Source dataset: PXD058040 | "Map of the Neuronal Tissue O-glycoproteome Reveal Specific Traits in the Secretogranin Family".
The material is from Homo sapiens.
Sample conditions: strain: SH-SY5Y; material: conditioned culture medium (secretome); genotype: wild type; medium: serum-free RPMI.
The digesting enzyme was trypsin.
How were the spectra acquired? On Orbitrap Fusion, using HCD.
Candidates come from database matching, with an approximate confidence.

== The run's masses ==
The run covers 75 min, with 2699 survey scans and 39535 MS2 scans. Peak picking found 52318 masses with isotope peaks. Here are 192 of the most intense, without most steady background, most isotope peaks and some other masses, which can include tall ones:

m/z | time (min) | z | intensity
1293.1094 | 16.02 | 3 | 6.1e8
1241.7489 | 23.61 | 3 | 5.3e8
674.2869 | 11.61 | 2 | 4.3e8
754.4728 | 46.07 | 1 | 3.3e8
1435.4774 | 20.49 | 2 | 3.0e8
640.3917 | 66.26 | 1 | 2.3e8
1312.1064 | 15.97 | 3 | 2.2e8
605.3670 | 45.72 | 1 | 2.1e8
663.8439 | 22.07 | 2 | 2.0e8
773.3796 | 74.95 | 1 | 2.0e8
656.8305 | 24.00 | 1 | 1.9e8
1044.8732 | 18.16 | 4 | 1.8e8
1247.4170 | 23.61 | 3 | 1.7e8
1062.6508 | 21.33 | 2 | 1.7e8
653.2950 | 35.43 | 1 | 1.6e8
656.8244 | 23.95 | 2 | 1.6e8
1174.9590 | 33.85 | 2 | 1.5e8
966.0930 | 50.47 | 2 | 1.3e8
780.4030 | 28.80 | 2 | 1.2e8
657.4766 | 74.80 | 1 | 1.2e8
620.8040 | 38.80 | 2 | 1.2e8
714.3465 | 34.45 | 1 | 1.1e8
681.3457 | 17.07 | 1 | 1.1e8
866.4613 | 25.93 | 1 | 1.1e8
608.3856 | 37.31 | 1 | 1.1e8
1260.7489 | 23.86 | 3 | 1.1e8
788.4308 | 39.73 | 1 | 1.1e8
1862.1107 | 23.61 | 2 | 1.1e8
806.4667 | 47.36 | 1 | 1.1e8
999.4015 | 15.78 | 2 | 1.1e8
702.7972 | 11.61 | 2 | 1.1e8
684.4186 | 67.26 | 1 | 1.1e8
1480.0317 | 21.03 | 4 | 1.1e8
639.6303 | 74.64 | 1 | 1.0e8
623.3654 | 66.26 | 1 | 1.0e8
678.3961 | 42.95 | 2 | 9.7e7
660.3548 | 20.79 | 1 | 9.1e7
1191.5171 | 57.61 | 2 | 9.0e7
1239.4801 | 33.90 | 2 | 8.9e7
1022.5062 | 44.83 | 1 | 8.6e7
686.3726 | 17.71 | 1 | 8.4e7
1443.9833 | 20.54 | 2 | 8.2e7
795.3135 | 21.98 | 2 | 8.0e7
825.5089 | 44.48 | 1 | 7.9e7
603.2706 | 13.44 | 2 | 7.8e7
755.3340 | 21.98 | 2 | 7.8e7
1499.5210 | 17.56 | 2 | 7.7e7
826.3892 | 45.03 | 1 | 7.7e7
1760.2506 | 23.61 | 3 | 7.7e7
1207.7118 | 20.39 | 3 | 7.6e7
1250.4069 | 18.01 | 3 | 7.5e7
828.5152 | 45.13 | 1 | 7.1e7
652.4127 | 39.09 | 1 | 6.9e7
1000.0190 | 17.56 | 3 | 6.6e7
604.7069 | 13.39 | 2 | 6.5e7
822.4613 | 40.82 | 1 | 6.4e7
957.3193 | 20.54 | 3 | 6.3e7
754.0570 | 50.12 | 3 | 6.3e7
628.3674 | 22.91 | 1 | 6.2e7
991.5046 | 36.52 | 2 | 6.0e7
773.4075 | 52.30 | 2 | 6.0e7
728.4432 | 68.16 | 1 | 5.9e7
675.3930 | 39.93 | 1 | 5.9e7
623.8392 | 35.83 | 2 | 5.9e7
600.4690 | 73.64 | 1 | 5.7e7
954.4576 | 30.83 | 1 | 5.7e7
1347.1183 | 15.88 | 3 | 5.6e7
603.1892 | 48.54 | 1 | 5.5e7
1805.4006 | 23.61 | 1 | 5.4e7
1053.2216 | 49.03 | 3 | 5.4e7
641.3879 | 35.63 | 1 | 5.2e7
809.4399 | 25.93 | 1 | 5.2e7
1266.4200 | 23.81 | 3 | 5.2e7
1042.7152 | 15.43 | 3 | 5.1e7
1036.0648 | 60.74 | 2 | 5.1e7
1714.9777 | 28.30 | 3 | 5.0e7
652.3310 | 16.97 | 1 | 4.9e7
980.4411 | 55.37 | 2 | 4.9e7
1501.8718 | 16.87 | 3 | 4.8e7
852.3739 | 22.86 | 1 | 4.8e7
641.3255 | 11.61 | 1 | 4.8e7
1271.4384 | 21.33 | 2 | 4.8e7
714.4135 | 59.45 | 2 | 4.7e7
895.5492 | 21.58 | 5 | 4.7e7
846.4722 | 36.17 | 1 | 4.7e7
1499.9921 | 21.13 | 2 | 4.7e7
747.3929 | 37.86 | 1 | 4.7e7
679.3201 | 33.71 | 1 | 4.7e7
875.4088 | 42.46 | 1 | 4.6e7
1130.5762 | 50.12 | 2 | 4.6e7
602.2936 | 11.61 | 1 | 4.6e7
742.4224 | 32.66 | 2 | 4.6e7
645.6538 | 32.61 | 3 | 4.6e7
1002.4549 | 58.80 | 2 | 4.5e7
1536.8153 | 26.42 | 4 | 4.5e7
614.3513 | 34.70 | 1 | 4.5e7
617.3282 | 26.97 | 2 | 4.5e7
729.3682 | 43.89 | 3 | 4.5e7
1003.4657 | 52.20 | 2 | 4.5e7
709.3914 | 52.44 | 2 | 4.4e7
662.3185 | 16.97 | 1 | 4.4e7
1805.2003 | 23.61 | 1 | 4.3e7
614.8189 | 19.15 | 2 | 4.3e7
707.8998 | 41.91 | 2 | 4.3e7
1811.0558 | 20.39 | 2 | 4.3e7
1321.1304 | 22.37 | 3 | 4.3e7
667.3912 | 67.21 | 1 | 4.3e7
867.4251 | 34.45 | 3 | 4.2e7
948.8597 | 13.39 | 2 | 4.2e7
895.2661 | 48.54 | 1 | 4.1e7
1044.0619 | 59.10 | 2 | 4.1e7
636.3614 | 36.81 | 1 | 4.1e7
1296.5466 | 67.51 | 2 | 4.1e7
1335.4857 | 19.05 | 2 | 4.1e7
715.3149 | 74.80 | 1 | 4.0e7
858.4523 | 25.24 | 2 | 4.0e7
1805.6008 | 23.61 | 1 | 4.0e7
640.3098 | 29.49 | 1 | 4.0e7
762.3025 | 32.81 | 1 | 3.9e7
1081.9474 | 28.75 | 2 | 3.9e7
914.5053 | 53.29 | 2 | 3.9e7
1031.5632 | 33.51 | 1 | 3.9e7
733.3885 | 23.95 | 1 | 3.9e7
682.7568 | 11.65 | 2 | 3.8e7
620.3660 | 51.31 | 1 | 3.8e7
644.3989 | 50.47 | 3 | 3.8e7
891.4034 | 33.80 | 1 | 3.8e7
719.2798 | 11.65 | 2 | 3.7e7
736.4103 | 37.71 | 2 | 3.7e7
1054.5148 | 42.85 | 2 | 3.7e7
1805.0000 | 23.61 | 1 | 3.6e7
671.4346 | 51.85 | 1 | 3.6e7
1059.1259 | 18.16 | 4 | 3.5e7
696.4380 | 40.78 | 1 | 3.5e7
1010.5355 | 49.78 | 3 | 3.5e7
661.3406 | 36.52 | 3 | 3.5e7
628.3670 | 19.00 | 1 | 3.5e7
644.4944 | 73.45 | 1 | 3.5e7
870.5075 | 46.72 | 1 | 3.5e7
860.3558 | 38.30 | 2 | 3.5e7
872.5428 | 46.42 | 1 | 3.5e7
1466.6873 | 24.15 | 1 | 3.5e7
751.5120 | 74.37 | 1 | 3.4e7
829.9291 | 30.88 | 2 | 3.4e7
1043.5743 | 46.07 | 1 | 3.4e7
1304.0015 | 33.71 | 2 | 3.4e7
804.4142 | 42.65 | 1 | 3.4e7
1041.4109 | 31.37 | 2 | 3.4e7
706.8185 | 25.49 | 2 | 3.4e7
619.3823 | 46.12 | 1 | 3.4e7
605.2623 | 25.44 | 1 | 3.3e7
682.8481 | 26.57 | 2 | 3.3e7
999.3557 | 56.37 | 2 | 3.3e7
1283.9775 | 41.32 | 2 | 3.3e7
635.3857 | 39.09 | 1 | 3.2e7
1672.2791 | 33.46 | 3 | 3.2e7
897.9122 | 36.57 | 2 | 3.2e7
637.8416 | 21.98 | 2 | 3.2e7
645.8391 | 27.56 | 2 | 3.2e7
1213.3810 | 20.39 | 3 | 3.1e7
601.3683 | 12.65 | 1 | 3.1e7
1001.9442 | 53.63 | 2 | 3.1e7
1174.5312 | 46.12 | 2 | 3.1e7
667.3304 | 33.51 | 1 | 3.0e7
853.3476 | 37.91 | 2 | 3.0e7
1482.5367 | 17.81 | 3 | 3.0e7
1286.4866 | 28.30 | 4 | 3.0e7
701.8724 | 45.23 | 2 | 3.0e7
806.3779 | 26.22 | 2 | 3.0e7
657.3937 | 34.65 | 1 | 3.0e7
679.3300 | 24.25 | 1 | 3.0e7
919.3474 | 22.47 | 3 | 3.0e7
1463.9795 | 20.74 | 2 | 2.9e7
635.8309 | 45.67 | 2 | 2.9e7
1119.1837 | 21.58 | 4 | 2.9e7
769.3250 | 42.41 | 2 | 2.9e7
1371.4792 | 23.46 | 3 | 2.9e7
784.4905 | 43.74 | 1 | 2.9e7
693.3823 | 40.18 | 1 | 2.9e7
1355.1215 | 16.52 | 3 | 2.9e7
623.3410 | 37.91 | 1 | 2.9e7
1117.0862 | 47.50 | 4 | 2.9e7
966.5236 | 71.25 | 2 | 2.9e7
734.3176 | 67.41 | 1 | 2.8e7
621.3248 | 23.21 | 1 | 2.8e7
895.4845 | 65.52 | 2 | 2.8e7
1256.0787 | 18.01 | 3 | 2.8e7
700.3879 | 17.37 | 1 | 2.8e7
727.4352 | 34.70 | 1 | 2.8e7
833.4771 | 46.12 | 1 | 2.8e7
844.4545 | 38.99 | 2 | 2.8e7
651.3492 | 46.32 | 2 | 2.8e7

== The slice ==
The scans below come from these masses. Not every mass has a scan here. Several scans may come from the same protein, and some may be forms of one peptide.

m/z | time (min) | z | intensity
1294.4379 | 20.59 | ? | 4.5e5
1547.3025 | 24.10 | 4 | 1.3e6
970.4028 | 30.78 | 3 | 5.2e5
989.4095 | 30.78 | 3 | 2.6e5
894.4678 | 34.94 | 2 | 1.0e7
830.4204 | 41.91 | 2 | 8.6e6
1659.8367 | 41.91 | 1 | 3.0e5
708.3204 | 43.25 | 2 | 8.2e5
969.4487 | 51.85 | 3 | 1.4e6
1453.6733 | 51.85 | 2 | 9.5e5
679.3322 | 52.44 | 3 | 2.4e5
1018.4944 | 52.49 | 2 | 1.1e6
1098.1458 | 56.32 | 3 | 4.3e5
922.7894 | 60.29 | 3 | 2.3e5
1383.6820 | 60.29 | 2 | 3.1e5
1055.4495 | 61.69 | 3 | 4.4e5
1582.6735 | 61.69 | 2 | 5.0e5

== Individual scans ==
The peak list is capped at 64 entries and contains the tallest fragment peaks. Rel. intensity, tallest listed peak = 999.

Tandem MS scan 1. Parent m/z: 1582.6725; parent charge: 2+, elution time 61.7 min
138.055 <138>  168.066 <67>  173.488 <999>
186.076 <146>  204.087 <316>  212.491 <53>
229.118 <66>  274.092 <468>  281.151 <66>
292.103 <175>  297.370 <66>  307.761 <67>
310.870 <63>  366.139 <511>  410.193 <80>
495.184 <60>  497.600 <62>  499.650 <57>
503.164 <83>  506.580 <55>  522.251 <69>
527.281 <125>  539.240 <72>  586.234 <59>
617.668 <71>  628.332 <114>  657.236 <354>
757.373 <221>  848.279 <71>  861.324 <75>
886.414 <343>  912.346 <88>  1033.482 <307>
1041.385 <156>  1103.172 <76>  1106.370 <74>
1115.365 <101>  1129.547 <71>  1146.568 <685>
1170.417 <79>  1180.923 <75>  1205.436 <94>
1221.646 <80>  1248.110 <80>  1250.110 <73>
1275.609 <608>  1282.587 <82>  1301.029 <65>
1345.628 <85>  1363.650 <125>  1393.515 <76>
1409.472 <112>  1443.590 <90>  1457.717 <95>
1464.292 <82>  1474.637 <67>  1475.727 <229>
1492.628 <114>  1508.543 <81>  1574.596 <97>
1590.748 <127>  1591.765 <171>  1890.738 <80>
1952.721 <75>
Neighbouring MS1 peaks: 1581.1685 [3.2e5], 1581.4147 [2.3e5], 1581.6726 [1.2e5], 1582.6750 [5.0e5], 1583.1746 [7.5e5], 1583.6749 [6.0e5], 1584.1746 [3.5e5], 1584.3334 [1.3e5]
Fragment ions:
- 281.151: y2
- 410.193: y3
- 539.240: y4
- 912.346: y7
- 1041.385: y8
- 1170.417: y9
- 1574.596: y13
- 527.281: b6
- 628.332: b7
- 757.373: b8
- 886.414: b9
- 1033.482: b10
- 1146.568: b11
- 1275.609: b12
- 1475.727: b14
- 1590.748: b15
- 1457.717: b14-H2O
- 503.164: int(DEEE)
Hits:
1) GLLGDATEEFIESLDSTTDEEEDEEEVY (prob. 99%)

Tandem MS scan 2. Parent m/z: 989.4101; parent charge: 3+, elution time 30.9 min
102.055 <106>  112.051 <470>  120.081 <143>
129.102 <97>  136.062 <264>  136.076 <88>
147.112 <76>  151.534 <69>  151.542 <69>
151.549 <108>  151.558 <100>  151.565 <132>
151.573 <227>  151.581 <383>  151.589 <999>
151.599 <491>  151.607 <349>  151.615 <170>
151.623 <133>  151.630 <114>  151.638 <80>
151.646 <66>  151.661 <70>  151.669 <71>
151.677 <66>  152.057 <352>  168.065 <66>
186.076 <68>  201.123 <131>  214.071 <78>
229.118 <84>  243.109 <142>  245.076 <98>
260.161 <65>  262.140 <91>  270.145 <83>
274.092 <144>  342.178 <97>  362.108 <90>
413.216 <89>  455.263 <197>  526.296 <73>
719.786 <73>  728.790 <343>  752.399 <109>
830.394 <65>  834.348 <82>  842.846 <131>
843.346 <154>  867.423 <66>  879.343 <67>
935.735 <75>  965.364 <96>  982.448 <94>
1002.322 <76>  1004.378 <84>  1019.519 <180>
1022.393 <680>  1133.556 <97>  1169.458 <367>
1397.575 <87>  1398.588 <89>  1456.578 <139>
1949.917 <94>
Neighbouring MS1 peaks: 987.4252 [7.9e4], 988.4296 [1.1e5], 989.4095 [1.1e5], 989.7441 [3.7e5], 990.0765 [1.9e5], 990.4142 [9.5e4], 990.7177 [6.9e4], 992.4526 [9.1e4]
Fragment ions:
- 147.112: y1
- 262.140: y2
- 965.364: y8
- 1022.393: y9
- 1169.458: y10
- 1397.575: y12
- 455.263: b4
- 752.399: b7
- 867.423: b8
- 982.448: b9
- 1456.578: b13
- 728.790: b13^2+
- 842.846: b15^2+
- 129.102: y1-H2O
- 1004.378: y9-H2O
- 719.786: b13-H2O^2+
- 270.145: int(PAT)
- 102.055: immonium E
- 120.081: immonium F
- 843.346: b15^2+ 13C
- 1398.588: y12 13C
Hits:
1) [+57.0215]-KPATPAEDDEDDDIDLFGSDNEEEDK (prob. 15%)
2) K[+57.0215]PATPAEDDEDDDIDLFGSDNEEEDK (prob. 10%)
The peaks do not settle the modification site.

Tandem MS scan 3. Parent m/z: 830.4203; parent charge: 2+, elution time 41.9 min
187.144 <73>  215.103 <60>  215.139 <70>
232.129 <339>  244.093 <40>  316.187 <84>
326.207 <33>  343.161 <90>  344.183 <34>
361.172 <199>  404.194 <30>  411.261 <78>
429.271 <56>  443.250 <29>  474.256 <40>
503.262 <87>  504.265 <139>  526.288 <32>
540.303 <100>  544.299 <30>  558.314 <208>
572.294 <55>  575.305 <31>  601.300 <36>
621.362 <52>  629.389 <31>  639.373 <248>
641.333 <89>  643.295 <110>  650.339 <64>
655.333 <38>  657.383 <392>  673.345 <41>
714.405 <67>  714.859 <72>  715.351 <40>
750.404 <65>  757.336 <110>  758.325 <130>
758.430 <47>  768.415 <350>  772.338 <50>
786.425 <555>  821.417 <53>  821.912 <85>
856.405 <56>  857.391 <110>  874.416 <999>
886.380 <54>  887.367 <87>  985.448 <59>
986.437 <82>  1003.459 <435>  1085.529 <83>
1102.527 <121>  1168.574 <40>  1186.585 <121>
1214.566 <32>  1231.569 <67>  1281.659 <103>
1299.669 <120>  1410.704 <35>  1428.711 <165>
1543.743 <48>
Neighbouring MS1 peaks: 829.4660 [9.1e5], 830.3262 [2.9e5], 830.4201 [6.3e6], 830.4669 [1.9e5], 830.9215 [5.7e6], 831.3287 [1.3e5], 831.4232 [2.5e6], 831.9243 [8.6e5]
Fragment ions:
- 232.129: y2
- 361.172: y3
- 474.256: y4
- 575.305: y5
- 874.416: y8
- 1003.459: y9
- 1102.527: y10
- 1231.569: y11
- 215.139: b2
- 316.187: b3
- 429.271: b4
- 558.314: b5
- 657.383: b6
- 786.425: b7
- 1085.529: b10
- 1186.585: b11
- 1299.669: b12
- 1428.711: b13
- 215.103: y2-NH3
- 343.161: y3-H2O
- 856.405: y8-H2O
- 857.391: y8-NH3
- 985.448: y9-H2O
- 986.437: y9-NH3
- 411.261: b4-H2O
- 540.303: b5-H2O
- 639.373: b6-H2O
- 768.415: b7-H2O
- 1168.574: b11-H2O
- 1281.659: b12-H2O
- 1410.704: b13-H2O
- 187.144: a2
- 629.389: a6
- 758.430: a7
- 821.417: precursor-H2O^2+
- 821.912: precursor-NH3^2+
- 244.093: int(EN)
- 344.183: int(TLE)
- 443.250: int(TLEV)
- 643.295: int(PSDTIE)
Hits:
1) TITLEVEPSDTIENV (prob. 99%)

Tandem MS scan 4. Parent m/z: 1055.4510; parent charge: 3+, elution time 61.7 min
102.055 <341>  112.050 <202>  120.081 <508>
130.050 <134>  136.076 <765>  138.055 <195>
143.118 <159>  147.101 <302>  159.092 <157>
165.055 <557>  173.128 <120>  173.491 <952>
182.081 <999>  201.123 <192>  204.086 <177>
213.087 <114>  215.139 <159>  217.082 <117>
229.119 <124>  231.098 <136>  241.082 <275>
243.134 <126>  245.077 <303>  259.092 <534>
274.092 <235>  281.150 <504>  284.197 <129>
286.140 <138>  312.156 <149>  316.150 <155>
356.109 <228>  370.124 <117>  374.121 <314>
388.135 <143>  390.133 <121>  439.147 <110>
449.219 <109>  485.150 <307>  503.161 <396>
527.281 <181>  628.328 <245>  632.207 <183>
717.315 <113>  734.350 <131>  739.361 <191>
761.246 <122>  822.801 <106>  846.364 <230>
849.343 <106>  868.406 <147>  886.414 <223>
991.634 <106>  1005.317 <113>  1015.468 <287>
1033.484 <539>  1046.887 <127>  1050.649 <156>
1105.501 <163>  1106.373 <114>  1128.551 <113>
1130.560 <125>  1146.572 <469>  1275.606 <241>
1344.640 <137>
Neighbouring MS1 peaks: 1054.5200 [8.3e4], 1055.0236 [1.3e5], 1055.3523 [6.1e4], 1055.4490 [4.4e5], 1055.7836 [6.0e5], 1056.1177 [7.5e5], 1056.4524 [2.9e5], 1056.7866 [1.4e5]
Same neutral mass as scan 1, in a different charge state and at about the same time. Shared peaks include scan 1's b6, b7, b9, b10, b11, b12 and y2.
Fragment ions:
- 182.081: y1
- 281.150: y2
- 284.197: b3
- 527.281: b6
- 628.328: b7
- 886.414: b9
- 1033.484: b10
- 1146.572: b11
- 1275.606: b12
- 739.361: b8-H2O
- 868.406: b9-H2O
- 1015.468: b10-H2O
- 1128.551: b11-H2O
- 1344.640: b13-H2O
- 143.118: a2
- 286.140: int(LGD)
- 316.150: int(SLD)
- 356.109: int(DEE-H2O)
- 370.124: int(EEE-H2O)
- 374.121: int(DEE)
- 388.135: int(EEE)
- 503.161: int(DEEE)
- 102.055: immonium E
- 120.081: immonium F
- 136.076: immonium Y
Hits:
1) GLLGDATEEFIESLDSTTDEEEDEEEVY (prob. 90%)

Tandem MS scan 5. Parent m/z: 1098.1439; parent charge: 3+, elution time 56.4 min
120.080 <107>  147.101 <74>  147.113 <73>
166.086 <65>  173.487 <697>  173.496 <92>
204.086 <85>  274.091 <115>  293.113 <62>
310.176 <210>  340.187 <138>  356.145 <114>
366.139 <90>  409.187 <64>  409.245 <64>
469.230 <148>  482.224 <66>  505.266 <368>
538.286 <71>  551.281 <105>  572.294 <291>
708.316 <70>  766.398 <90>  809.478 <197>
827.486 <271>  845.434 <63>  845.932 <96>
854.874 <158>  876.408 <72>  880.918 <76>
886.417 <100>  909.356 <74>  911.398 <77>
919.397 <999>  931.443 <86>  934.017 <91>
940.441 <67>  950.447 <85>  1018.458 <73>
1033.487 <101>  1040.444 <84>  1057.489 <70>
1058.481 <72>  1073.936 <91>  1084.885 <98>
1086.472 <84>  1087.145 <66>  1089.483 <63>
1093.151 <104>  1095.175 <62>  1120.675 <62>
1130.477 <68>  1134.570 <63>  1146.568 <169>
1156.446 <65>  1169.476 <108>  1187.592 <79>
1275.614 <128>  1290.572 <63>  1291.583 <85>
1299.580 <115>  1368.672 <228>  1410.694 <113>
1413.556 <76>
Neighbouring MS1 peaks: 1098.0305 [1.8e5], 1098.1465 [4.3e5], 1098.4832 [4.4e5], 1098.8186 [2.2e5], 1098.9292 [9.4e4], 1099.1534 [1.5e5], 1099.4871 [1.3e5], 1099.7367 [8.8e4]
Relative to scan 4, this peptide measures about 128.08 Da heavier. Recurring here: that scan's b9, b10, b11 and b12.
Fragment ions:
- 147.113: y1
- 310.176: y2
- 409.245: y3
- 538.286: y4
- 911.398: y7
- 1040.444: y8
- 1169.476: y9
- 1413.556: y11
- 909.356: y15^2+
- 1073.936: y18^2+
- 1130.477: y19^2+
- 886.417: b9
- 1033.487: b10
- 1146.568: b11
- 1275.614: b12
- 120.080: immonium F
Hits:
1) GLLGDATEEFIESLDSTTDEEEDEEEVYK (prob. 90%)

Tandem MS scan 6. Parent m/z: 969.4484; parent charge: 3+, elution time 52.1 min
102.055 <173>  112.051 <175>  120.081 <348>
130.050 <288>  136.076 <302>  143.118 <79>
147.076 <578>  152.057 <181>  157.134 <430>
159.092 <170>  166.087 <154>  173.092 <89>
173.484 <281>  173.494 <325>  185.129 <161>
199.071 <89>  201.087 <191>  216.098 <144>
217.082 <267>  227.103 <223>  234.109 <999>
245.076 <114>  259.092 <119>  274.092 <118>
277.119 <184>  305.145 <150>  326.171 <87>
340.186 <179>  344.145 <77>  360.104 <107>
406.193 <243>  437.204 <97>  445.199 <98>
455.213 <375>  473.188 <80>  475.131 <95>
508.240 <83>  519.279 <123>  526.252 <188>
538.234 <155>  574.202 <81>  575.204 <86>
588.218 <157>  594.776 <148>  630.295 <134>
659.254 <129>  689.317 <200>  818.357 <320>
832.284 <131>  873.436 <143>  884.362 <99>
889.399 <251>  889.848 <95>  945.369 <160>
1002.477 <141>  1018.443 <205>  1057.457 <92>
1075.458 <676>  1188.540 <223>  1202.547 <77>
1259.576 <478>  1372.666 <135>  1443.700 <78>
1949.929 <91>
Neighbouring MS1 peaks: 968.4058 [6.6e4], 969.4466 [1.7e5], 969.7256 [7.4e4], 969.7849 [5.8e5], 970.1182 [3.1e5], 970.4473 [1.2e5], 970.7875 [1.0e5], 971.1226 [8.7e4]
Fragment ions:
- 147.076: y1
- 234.109: y2
- 305.145: y3
- 406.193: y4
- 519.279: y5
- 185.129: b2
- 873.436: b8
- 1002.477: b9
- 1202.547: b11
- 1259.576: b12
- 1372.666: b13
- 1443.700: b14
- 130.050: y1-NH3
- 216.098: y2-H2O
- 217.082: y2-NH3
- 157.134: a2
- 340.186: int(IPE)
- 344.145: int(LDD)
- 360.104: int(DDE)
- 455.213: int(PELD)
- 473.188: int(LDDE)
- 475.131: int(DDED)
- 526.252: int(PELDA)
- 689.317: int(PELDAY)
- 102.055: immonium E
- 136.076: immonium Y
Hits:
1) AIPELDAYEAEGLALDDEDVEELTASQ (prob. 85%)

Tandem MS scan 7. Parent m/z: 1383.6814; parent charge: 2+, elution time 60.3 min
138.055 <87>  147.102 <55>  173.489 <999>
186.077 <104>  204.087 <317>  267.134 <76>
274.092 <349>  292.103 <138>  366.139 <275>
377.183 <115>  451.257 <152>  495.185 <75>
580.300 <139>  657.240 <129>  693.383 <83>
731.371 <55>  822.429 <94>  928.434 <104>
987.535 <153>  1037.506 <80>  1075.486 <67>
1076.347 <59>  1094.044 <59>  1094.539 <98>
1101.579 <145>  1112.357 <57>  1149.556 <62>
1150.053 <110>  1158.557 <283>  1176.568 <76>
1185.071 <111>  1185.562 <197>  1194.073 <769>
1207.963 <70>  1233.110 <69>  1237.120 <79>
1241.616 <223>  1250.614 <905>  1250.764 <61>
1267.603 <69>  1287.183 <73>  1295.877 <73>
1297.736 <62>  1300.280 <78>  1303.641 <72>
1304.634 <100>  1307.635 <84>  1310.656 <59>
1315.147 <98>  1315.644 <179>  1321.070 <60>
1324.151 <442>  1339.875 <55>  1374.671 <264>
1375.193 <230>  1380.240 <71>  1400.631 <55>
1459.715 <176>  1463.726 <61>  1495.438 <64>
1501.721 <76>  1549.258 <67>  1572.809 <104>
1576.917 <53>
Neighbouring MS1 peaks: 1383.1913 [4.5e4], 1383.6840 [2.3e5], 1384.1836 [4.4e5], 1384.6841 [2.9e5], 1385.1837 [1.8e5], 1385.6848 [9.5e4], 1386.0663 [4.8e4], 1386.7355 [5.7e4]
Fragment ions:
- 267.134: y2
- 451.257: y4
- 580.300: y5
- 693.383: y6
- 822.429: y7
- 1307.635: y11
- 1463.726: y13
- 987.535: b8
- 1101.579: b9
- 1303.641: b11
- 1459.715: b13
- 1572.809: b14
- 1037.506: b18^2+
- 1094.044: b19^2+
- 1158.557: b20^2+
- 1194.073: b21^2+
- 1250.614: b22^2+
- 1324.151: b23^2+
- 1149.556: b20-H2O^2+
- 1150.053: b20-NH3^2+
- 1185.071: b21-H2O^2+
- 1185.562: b21-NH3^2+
- 1241.616: b22-H2O^2+
- 1315.147: b23-H2O^2+
- 1315.644: b23-NH3^2+
- 1374.671: precursor-H2O^2+
- 1375.193: precursor-NH3^2+
- 1094.539: b19^2+ 13C
- 1304.634: b11 13C
Hits:
1) TFFILHDINSDGVLDEQELEALFT (prob. 99%)

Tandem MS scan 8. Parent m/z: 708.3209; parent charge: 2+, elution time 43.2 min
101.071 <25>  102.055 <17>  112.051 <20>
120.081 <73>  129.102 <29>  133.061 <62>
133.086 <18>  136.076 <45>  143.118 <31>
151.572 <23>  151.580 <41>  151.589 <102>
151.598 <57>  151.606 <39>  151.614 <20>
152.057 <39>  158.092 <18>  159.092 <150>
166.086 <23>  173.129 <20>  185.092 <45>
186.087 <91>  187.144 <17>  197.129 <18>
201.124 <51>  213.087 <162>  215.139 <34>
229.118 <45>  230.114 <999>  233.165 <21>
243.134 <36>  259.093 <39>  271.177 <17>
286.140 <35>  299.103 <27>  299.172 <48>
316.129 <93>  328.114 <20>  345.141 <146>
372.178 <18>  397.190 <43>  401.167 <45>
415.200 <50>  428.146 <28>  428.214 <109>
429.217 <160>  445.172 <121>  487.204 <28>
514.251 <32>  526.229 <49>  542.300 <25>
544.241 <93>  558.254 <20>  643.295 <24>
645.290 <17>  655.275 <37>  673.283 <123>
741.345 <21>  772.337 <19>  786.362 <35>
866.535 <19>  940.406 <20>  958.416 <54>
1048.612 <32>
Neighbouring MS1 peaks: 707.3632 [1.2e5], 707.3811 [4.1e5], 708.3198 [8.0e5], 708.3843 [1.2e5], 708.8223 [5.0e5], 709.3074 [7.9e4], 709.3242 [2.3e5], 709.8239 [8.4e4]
Fragment ions:
- 133.061: y1
- 230.114: y2
- 345.141: y3
- 229.118: b2
- 415.200: b3
- 544.241: b4
- 673.283: b5
- 786.362: b6
- 958.416: b8
- 213.087: y2-NH3
- 328.114: y3-NH3
- 397.190: b3-H2O
- 526.229: b4-H2O
- 655.275: b5-H2O
- 940.406: b8-H2O
- 102.055: a1
- 201.124: a2
- 645.290: a5
- 215.139: int(EL-CO)
- 243.134: int(EL)
- 259.093: int(EE)
- 286.140: int(LDG)
- 316.129: int(WE)
- 372.178: int(EEL)
- 401.167: int(DGLD)
- 445.172: int(WEE)
- 487.204: int(EELD)
- 558.254: int(WEEL)
- 159.092: immonium W
Hits:
1) EVWEELDGLDPN (prob. 99%)

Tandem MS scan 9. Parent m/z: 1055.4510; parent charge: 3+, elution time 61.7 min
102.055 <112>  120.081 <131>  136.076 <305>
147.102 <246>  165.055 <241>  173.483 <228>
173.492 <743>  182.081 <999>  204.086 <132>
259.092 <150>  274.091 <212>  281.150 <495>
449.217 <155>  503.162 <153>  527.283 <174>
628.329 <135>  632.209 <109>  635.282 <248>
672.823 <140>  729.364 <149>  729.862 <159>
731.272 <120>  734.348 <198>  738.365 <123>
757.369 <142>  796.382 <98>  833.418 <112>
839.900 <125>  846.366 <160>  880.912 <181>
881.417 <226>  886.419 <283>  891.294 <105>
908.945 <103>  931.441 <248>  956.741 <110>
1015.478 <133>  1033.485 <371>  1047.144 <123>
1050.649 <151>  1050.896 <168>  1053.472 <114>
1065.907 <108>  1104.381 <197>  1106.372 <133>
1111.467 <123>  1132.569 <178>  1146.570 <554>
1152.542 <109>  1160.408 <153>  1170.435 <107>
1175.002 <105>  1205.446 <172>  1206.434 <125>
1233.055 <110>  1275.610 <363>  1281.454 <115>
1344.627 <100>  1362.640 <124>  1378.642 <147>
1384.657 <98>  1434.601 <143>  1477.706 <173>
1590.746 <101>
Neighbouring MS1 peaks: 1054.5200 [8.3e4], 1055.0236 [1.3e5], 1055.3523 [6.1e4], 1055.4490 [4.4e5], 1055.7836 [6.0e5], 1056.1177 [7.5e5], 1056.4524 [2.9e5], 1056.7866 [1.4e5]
Same precursor as scan 4 and at about the same time. The peaks in common include that scan's b6, b7, b9, b10, b11, b12, y1 and y2.
Fragment ions:
- 182.081: y1
- 281.150: y2
- 1170.435: y9
- 527.283: b6
- 628.329: b7
- 757.369: b8
- 886.419: b9
- 1033.485: b10
- 1146.570: b11
- 1275.610: b12
- 1362.640: b13
- 1590.746: b15
- 1015.478: b10-H2O
- 1344.627: b13-H2O
- 503.162: int(DEEE)
- 102.055: immonium E
- 120.081: immonium F
- 136.076: immonium Y
Hits:
1) GLLGDATEEFIESLDSTTDEEEDEEEVY (prob. 90%)

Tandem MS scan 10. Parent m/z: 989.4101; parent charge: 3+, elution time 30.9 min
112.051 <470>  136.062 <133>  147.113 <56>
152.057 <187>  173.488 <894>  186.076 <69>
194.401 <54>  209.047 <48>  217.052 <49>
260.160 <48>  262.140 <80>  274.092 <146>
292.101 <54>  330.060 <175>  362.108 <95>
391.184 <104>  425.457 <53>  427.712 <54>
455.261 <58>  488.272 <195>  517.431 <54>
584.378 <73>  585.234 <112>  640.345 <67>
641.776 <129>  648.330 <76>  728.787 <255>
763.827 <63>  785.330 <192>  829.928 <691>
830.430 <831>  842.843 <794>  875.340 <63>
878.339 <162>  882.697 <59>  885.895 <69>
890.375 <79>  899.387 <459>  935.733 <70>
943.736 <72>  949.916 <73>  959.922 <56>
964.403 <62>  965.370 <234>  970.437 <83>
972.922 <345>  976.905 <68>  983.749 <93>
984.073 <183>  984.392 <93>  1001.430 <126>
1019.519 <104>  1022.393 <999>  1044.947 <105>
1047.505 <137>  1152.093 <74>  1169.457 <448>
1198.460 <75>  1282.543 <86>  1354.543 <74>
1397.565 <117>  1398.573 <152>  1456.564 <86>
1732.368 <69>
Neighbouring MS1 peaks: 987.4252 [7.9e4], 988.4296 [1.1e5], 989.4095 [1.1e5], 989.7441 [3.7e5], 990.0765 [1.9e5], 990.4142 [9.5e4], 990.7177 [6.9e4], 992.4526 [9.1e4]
Fragment ions:
- 147.113: y1
- 262.140: y2
- 391.184: y3
- 878.339: y7
- 965.370: y8
- 1022.393: y9
- 1169.457: y10
- 585.234: y10^2+
- 1282.543: y11
- 641.776: y11^2+
- 1397.565: y12
- 455.261: b4
- 1456.564: b13
- 728.787: b13^2+
- 785.330: b14^2+
- 842.843: b15^2+
- 899.387: b16^2+
- 972.922: b17^2+
- 1001.430: b18^2+
- 1044.947: b19^2+
- 890.375: b16-H2O^2+
- 964.403: b17-NH3^2+
- 1398.573: y12 13C
Hits:
1) K[+57.0215]PATPAEDDEDDDIDLFGSDNEEEDK (prob. 20%)
2) [+57.0215]-KPATPAEDDEDDDIDLFGSDNEEEDK (prob. 15%)
The peaks do not settle the modification site.

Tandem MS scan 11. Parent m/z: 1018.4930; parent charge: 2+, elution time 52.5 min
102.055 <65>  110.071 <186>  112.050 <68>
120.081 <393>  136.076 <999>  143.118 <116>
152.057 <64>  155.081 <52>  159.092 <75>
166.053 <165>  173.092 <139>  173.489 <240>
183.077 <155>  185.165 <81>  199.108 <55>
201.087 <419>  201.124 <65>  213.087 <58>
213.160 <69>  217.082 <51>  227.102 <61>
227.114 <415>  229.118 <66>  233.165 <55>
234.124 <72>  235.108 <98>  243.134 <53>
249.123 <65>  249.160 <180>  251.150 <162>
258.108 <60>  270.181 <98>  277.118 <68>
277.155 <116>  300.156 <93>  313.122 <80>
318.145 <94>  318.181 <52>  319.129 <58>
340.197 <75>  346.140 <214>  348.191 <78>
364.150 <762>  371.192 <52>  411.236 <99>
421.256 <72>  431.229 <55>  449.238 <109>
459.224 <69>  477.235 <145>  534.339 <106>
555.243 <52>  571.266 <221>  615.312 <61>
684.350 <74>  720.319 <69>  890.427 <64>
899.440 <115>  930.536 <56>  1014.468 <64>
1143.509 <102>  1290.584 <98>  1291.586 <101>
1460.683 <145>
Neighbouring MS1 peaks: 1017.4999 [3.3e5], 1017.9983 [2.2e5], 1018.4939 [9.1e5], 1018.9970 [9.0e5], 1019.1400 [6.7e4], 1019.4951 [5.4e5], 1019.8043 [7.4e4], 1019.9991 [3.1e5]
Fragment ions:
- 227.114: y2
- 340.197: y3
- 411.236: y4
- 571.266: y5
- 684.350: y6
- 899.440: y8
- 1014.468: y9
- 1143.509: y10
- 1290.584: y11
- 1460.683: y13
- 201.087: b2
- 364.150: b3
- 477.235: b4
- 183.077: b2-H2O
- 346.140: b3-H2O
- 459.224: b4-H2O
- 615.312: b6-H2O
- 102.055: a1
- 173.092: a2
- 449.238: a4
- 185.165: int(LV-CO)
- 213.160: int(LV)
- 217.082: int(DT)
- 235.108: int(AY)
- 249.123: int(FE-CO)
- 249.160: int(YL-CO)
- 251.150: int(IH)
- 270.181: int(LVG)
- 277.118: int(FE)
- 277.155: int(YL)
- 318.181: int(GLF)
- 348.191: int(AYL)
- 110.071: immonium H
- 120.081: immonium F
- 136.076: immonium Y
- 1291.586: y11 13C
Hits:
1) EAYLVGLFEDTNLC[+57.0215]AIHA (prob. 99%)

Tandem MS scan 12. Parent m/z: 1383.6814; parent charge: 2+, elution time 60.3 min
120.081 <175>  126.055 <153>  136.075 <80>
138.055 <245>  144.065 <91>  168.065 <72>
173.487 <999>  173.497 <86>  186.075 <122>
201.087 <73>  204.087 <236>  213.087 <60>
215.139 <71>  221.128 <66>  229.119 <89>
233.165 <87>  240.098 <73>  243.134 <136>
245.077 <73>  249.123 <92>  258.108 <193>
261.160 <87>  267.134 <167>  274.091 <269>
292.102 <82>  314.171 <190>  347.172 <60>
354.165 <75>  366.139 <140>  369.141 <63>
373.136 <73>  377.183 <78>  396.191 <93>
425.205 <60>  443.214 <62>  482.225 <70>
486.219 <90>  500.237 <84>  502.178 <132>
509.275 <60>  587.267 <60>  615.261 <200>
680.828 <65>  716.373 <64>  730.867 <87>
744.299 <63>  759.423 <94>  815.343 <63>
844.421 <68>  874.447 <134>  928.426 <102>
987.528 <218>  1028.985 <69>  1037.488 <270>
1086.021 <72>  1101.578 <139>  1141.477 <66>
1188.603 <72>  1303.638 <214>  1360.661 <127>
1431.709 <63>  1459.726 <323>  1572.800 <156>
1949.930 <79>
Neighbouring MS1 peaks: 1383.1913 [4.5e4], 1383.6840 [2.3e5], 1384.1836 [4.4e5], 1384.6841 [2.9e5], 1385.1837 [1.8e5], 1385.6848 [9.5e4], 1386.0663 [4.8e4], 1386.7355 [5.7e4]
Same precursor as scan 7 and at about the same time. Recurring here: scan 7's b8, b9, b11, b13, b14, b18^2+ and y2.
Fragment ions:
- 267.134: y2
- 249.123: b2
- 396.191: b3
- 509.275: b4
- 759.423: b6
- 874.447: b7
- 987.528: b8
- 1101.578: b9
- 1188.603: b10
- 1303.638: b11
- 1360.661: b12
- 680.828: b12^2+
- 1459.726: b13
- 1572.800: b14
- 844.421: b15^2+
- 1037.488: b18^2+
- 1028.985: b18-NH3^2+
- 221.128: a2
- 314.171: int(LEA)
- 373.136: int(DEQ)
- 443.214: int(ELEA)
- 486.219: int(LDEQ)
- 500.237: int(EQEL)
- 502.178: int(DEQE)
- 120.081: immonium F
Hits:
1) TFFILHDINSDGVLDEQELEALFT (prob. 99%)

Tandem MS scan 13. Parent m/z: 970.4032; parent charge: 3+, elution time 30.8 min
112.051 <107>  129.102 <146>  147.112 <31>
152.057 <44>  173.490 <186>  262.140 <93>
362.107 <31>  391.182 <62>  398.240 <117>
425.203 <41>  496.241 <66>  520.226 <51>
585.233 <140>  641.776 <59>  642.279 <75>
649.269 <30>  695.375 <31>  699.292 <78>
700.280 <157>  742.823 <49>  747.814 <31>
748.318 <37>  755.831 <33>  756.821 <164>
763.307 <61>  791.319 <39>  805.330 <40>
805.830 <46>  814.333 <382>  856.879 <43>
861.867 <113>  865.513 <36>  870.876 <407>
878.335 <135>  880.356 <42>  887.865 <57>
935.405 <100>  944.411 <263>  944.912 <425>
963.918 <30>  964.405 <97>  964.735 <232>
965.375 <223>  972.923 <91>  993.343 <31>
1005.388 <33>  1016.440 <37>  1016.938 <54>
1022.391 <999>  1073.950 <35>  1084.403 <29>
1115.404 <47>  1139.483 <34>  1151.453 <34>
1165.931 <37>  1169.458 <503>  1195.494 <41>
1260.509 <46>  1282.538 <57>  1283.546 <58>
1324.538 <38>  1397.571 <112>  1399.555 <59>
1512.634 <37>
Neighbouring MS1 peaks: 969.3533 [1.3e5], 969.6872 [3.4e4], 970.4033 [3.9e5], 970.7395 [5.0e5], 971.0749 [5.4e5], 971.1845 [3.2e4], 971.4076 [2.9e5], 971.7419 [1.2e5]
Fragment ions:
- 147.112: y1
- 262.140: y2
- 391.182: y3
- 520.226: y4
- 649.269: y5
- 763.307: y6
- 878.335: y7
- 965.375: y8
- 1022.391: y9
- 1169.458: y10
- 585.233: y10^2+
- 1282.538: y11
- 641.776: y11^2+
- 1397.571: y12
- 699.292: y12^2+
- 755.831: y13^2+
- 398.240: b4
- 695.375: b7
- 1399.555: b13
- 700.280: b13^2+
- 1512.634: b14
- 756.821: b14^2+
- 814.333: b15^2+
- 870.876: b16^2+
- 944.411: b17^2+
- 972.923: b18^2+
- 1016.440: b19^2+
- 1073.950: b20^2+
- 1195.494: b22^2+
- 1324.538: b24^2+
- 129.102: y1-H2O
- 1151.453: y10-H2O
- 747.814: b14-H2O^2+
- 805.330: b15-H2O^2+
- 861.867: b16-H2O^2+
- 935.405: b17-H2O^2+
- 963.918: b18-H2O^2+
- 964.405: precursor-H2O^3+
- 964.735: precursor-NH3^3+
- 642.279: y11^2+ 13C
- 748.318: b14-H2O^2+ 13C
- 805.830: b15-H2O^2+ 13C
- 944.912: b17^2+ 13C
- 1016.938: b19^2+ 13C
- 1283.546: y11 13C
Hits:
1) KPATPAEDDEDDDIDLFGSDNEEEDK (prob. 99%)

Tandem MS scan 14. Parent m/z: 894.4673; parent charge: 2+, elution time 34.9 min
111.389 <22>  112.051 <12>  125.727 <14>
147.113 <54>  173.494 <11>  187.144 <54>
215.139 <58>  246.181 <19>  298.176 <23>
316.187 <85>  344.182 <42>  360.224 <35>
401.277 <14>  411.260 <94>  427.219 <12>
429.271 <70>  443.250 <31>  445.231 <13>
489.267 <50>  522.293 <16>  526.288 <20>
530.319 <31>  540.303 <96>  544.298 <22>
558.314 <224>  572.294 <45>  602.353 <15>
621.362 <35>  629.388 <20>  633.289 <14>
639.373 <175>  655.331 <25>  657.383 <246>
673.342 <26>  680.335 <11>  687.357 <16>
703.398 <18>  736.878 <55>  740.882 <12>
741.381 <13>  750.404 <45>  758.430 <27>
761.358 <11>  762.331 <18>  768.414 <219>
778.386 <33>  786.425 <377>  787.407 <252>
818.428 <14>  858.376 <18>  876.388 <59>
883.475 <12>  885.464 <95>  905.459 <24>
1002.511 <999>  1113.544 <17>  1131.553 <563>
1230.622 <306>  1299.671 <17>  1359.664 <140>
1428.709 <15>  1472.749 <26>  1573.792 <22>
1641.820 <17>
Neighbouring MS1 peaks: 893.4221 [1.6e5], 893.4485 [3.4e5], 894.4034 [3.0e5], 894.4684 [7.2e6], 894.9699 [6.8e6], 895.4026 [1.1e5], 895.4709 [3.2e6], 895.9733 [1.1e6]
Compared with scan 3, the neutral mass is about 128.09 Da heavier. Shared peaks include that scan's b2, b3, b4, b5, b6, b7, b12 and b13. Moved by the same mass: that scan's y2 to 360.224 (y3 here), y3 to 489.267 (y4 here), y4 to 602.353 (y5 here), y5 to 703.398 (y6 here), y8 to 1002.511 (y9 here).
Fragment ions:
- 147.113: y1
- 246.181: y2
- 360.224: y3
- 489.267: y4
- 602.353: y5
- 703.398: y6
- 818.428: y7
- 905.459: y8
- 1002.511: y9
- 1131.553: y10
- 1230.622: y11
- 1359.664: y12
- 680.335: y12^2+
- 1472.749: y13
- 736.878: y13^2+
- 1573.792: y14
- 787.407: y14^2+
- 215.139: b2
- 316.187: b3
- 429.271: b4
- 558.314: b5
- 657.383: b6
- 786.425: b7
- 883.475: b8
- 1299.671: b12
- 1428.709: b13
- 1641.820: b15
- 1113.544: y10-H2O
- 298.176: b3-H2O
- 411.260: b4-H2O
- 540.303: b5-H2O
- 639.373: b6-H2O
- 768.414: b7-H2O
- 187.144: a2
- 401.277: a4
- 530.319: a5
- 629.388: a6
- 758.430: a7
- 885.464: precursor-H2O^2+
- 344.182: int(TLE)
- 443.250: int(TLEV)
Hits:
1) TITLEVEPSDTIENVK (prob. 99%)

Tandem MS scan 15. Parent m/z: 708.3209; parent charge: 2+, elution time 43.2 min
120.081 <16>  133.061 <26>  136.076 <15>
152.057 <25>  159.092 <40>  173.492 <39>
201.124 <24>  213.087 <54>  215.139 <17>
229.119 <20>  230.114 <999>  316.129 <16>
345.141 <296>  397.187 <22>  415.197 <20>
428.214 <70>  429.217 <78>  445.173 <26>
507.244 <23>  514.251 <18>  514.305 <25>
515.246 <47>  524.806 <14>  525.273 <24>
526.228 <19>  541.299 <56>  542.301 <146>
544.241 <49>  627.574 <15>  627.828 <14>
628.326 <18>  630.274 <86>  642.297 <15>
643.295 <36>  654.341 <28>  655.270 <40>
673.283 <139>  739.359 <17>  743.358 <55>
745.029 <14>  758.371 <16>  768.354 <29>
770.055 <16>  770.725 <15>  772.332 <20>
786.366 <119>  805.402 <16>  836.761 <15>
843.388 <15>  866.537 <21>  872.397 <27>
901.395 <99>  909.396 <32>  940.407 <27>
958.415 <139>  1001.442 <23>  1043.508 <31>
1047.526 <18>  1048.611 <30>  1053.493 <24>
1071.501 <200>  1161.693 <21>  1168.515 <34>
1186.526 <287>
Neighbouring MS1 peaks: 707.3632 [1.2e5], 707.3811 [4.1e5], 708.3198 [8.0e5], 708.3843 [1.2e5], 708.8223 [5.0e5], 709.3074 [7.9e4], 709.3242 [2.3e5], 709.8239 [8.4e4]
Same precursor as scan 8 and at about the same time. Shared peaks include that scan's b3, b4, b5, b6, b8, y1, y2 and y3.
Fragment ions:
- 133.061: y1
- 230.114: y2
- 345.141: y3
- 515.246: y5
- 630.274: y6
- 743.358: y7
- 872.397: y8
- 1001.442: y9
- 229.119: b2
- 415.197: b3
- 544.241: b4
- 673.283: b5
- 786.366: b6
- 901.395: b7
- 958.415: b8
- 1071.501: b9
- 1186.526: b10
- 213.087: y2-NH3
- 397.187: b3-H2O
- 526.228: b4-H2O
- 655.270: b5-H2O
- 768.354: b6-H2O
- 940.407: b8-H2O
- 1053.493: b9-H2O
- 1168.515: b10-H2O
- 201.124: a2
- 758.371: a6
- 1043.508: a9
- 316.129: int(WE)
- 445.173: int(WEE)
- 159.092: immonium W
Hits:
1) EVWEELDGLDPN (prob. 99%)

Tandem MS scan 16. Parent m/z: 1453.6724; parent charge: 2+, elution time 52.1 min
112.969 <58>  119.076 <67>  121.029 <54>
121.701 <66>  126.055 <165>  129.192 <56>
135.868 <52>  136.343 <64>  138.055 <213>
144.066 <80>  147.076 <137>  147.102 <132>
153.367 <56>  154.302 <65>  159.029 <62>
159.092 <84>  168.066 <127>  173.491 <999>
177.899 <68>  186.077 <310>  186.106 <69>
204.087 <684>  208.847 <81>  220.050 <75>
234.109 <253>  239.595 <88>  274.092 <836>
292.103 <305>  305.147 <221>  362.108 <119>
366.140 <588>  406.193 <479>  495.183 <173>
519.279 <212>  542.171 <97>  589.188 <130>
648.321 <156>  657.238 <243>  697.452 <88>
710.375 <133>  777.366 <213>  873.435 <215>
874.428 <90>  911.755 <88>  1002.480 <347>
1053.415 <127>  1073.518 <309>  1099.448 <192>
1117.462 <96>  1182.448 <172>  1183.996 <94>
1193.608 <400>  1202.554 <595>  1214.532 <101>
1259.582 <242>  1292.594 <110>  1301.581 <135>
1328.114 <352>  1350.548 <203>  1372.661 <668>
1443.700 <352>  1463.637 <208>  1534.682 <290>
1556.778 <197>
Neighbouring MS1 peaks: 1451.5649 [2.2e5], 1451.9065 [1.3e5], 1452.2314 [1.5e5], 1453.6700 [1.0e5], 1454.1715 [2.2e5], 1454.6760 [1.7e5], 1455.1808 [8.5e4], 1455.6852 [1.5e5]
Same neutral mass as scan 6, in a different charge state and at about the same time. Shared peaks include scan 6's b12, b13, b14, y1, y2, y3, y4 and y5.
Fragment ions:
- 147.076: y1
- 234.109: y2
- 305.147: y3
- 406.193: y4
- 519.279: y5
- 648.321: y6
- 777.366: y7
- 1350.548: y12
- 1463.637: y13
- 1534.682: y14
- 710.375: b7
- 873.435: b8
- 1002.480: b9
- 1073.518: b10
- 1202.554: b11
- 1259.582: b12
- 1372.661: b13
- 1443.700: b14
- 1556.778: b15
Hits:
1) AIPELDAYEAEGLALDDEDVEELTASQ (prob. 99%)

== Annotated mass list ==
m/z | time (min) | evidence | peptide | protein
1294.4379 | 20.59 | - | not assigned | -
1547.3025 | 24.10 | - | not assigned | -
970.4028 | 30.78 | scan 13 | KPATPAEDDEDDDIDLFGSDNEEEDK | EEF1D
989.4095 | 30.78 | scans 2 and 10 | K[+57.0215]PATPAEDDEDDDIDLFGSDNEEEDK (only a guess) | EEF1D, if the peptide is right
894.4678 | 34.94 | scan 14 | TITLEVEPSDTIENVK | UBA52 (or a close relative)
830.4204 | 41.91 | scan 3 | TITLEVEPSDTIENV | UBA52 (or a close relative)
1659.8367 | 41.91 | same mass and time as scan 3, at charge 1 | TITLEVEPSDTIENV | UBA52 (or a close relative)
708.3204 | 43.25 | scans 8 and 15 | EVWEELDGLDPN | NUCB1
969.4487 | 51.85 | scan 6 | AIPELDAYEAEGLALDDEDVEELTASQ | MCM2
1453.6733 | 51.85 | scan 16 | AIPELDAYEAEGLALDDEDVEELTASQ | MCM2
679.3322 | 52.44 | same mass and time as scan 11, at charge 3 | EAYLVGLFEDTNLC[+57.0215]AIHA | H3-3A (or a close relative)
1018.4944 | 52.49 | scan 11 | EAYLVGLFEDTNLC[+57.0215]AIHA | H3-3A (or a close relative)
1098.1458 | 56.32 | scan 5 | GLLGDATEEFIESLDSTTDEEEDEEEVYK | UBR4
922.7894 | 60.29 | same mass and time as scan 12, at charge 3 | TFFILHDINSDGVLDEQELEALFT | NUCB1
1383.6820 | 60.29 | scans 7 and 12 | TFFILHDINSDGVLDEQELEALFT | NUCB1
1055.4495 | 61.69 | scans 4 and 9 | GLLGDATEEFIESLDSTTDEEEDEEEVY | UBR4
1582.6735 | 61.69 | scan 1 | GLLGDATEEFIESLDSTTDEEEDEEEVY | UBR4

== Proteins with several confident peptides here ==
- Scans 1, 4, 5 and 9: 2 peptides of E3 ubiquitin-protein ligase UBR4 (UBR4, Q5T4S7). These scans cover residues 4446-4474 of its 5183 residues.
- Scans 3 and 14: 2 peptides of Ubiquitin-ribosomal protein eL40 fusion protein (UBA52, P62987). These scans cover residues 12-27 of its 128 residues. Each could also come from a close relative.
- Scans 7, 8, 12 and 15: 2 peptides of Nucleobindin-1 (NUCB1, Q02818). These scans cover residues 230-241 and 247-270 of its 461 residues.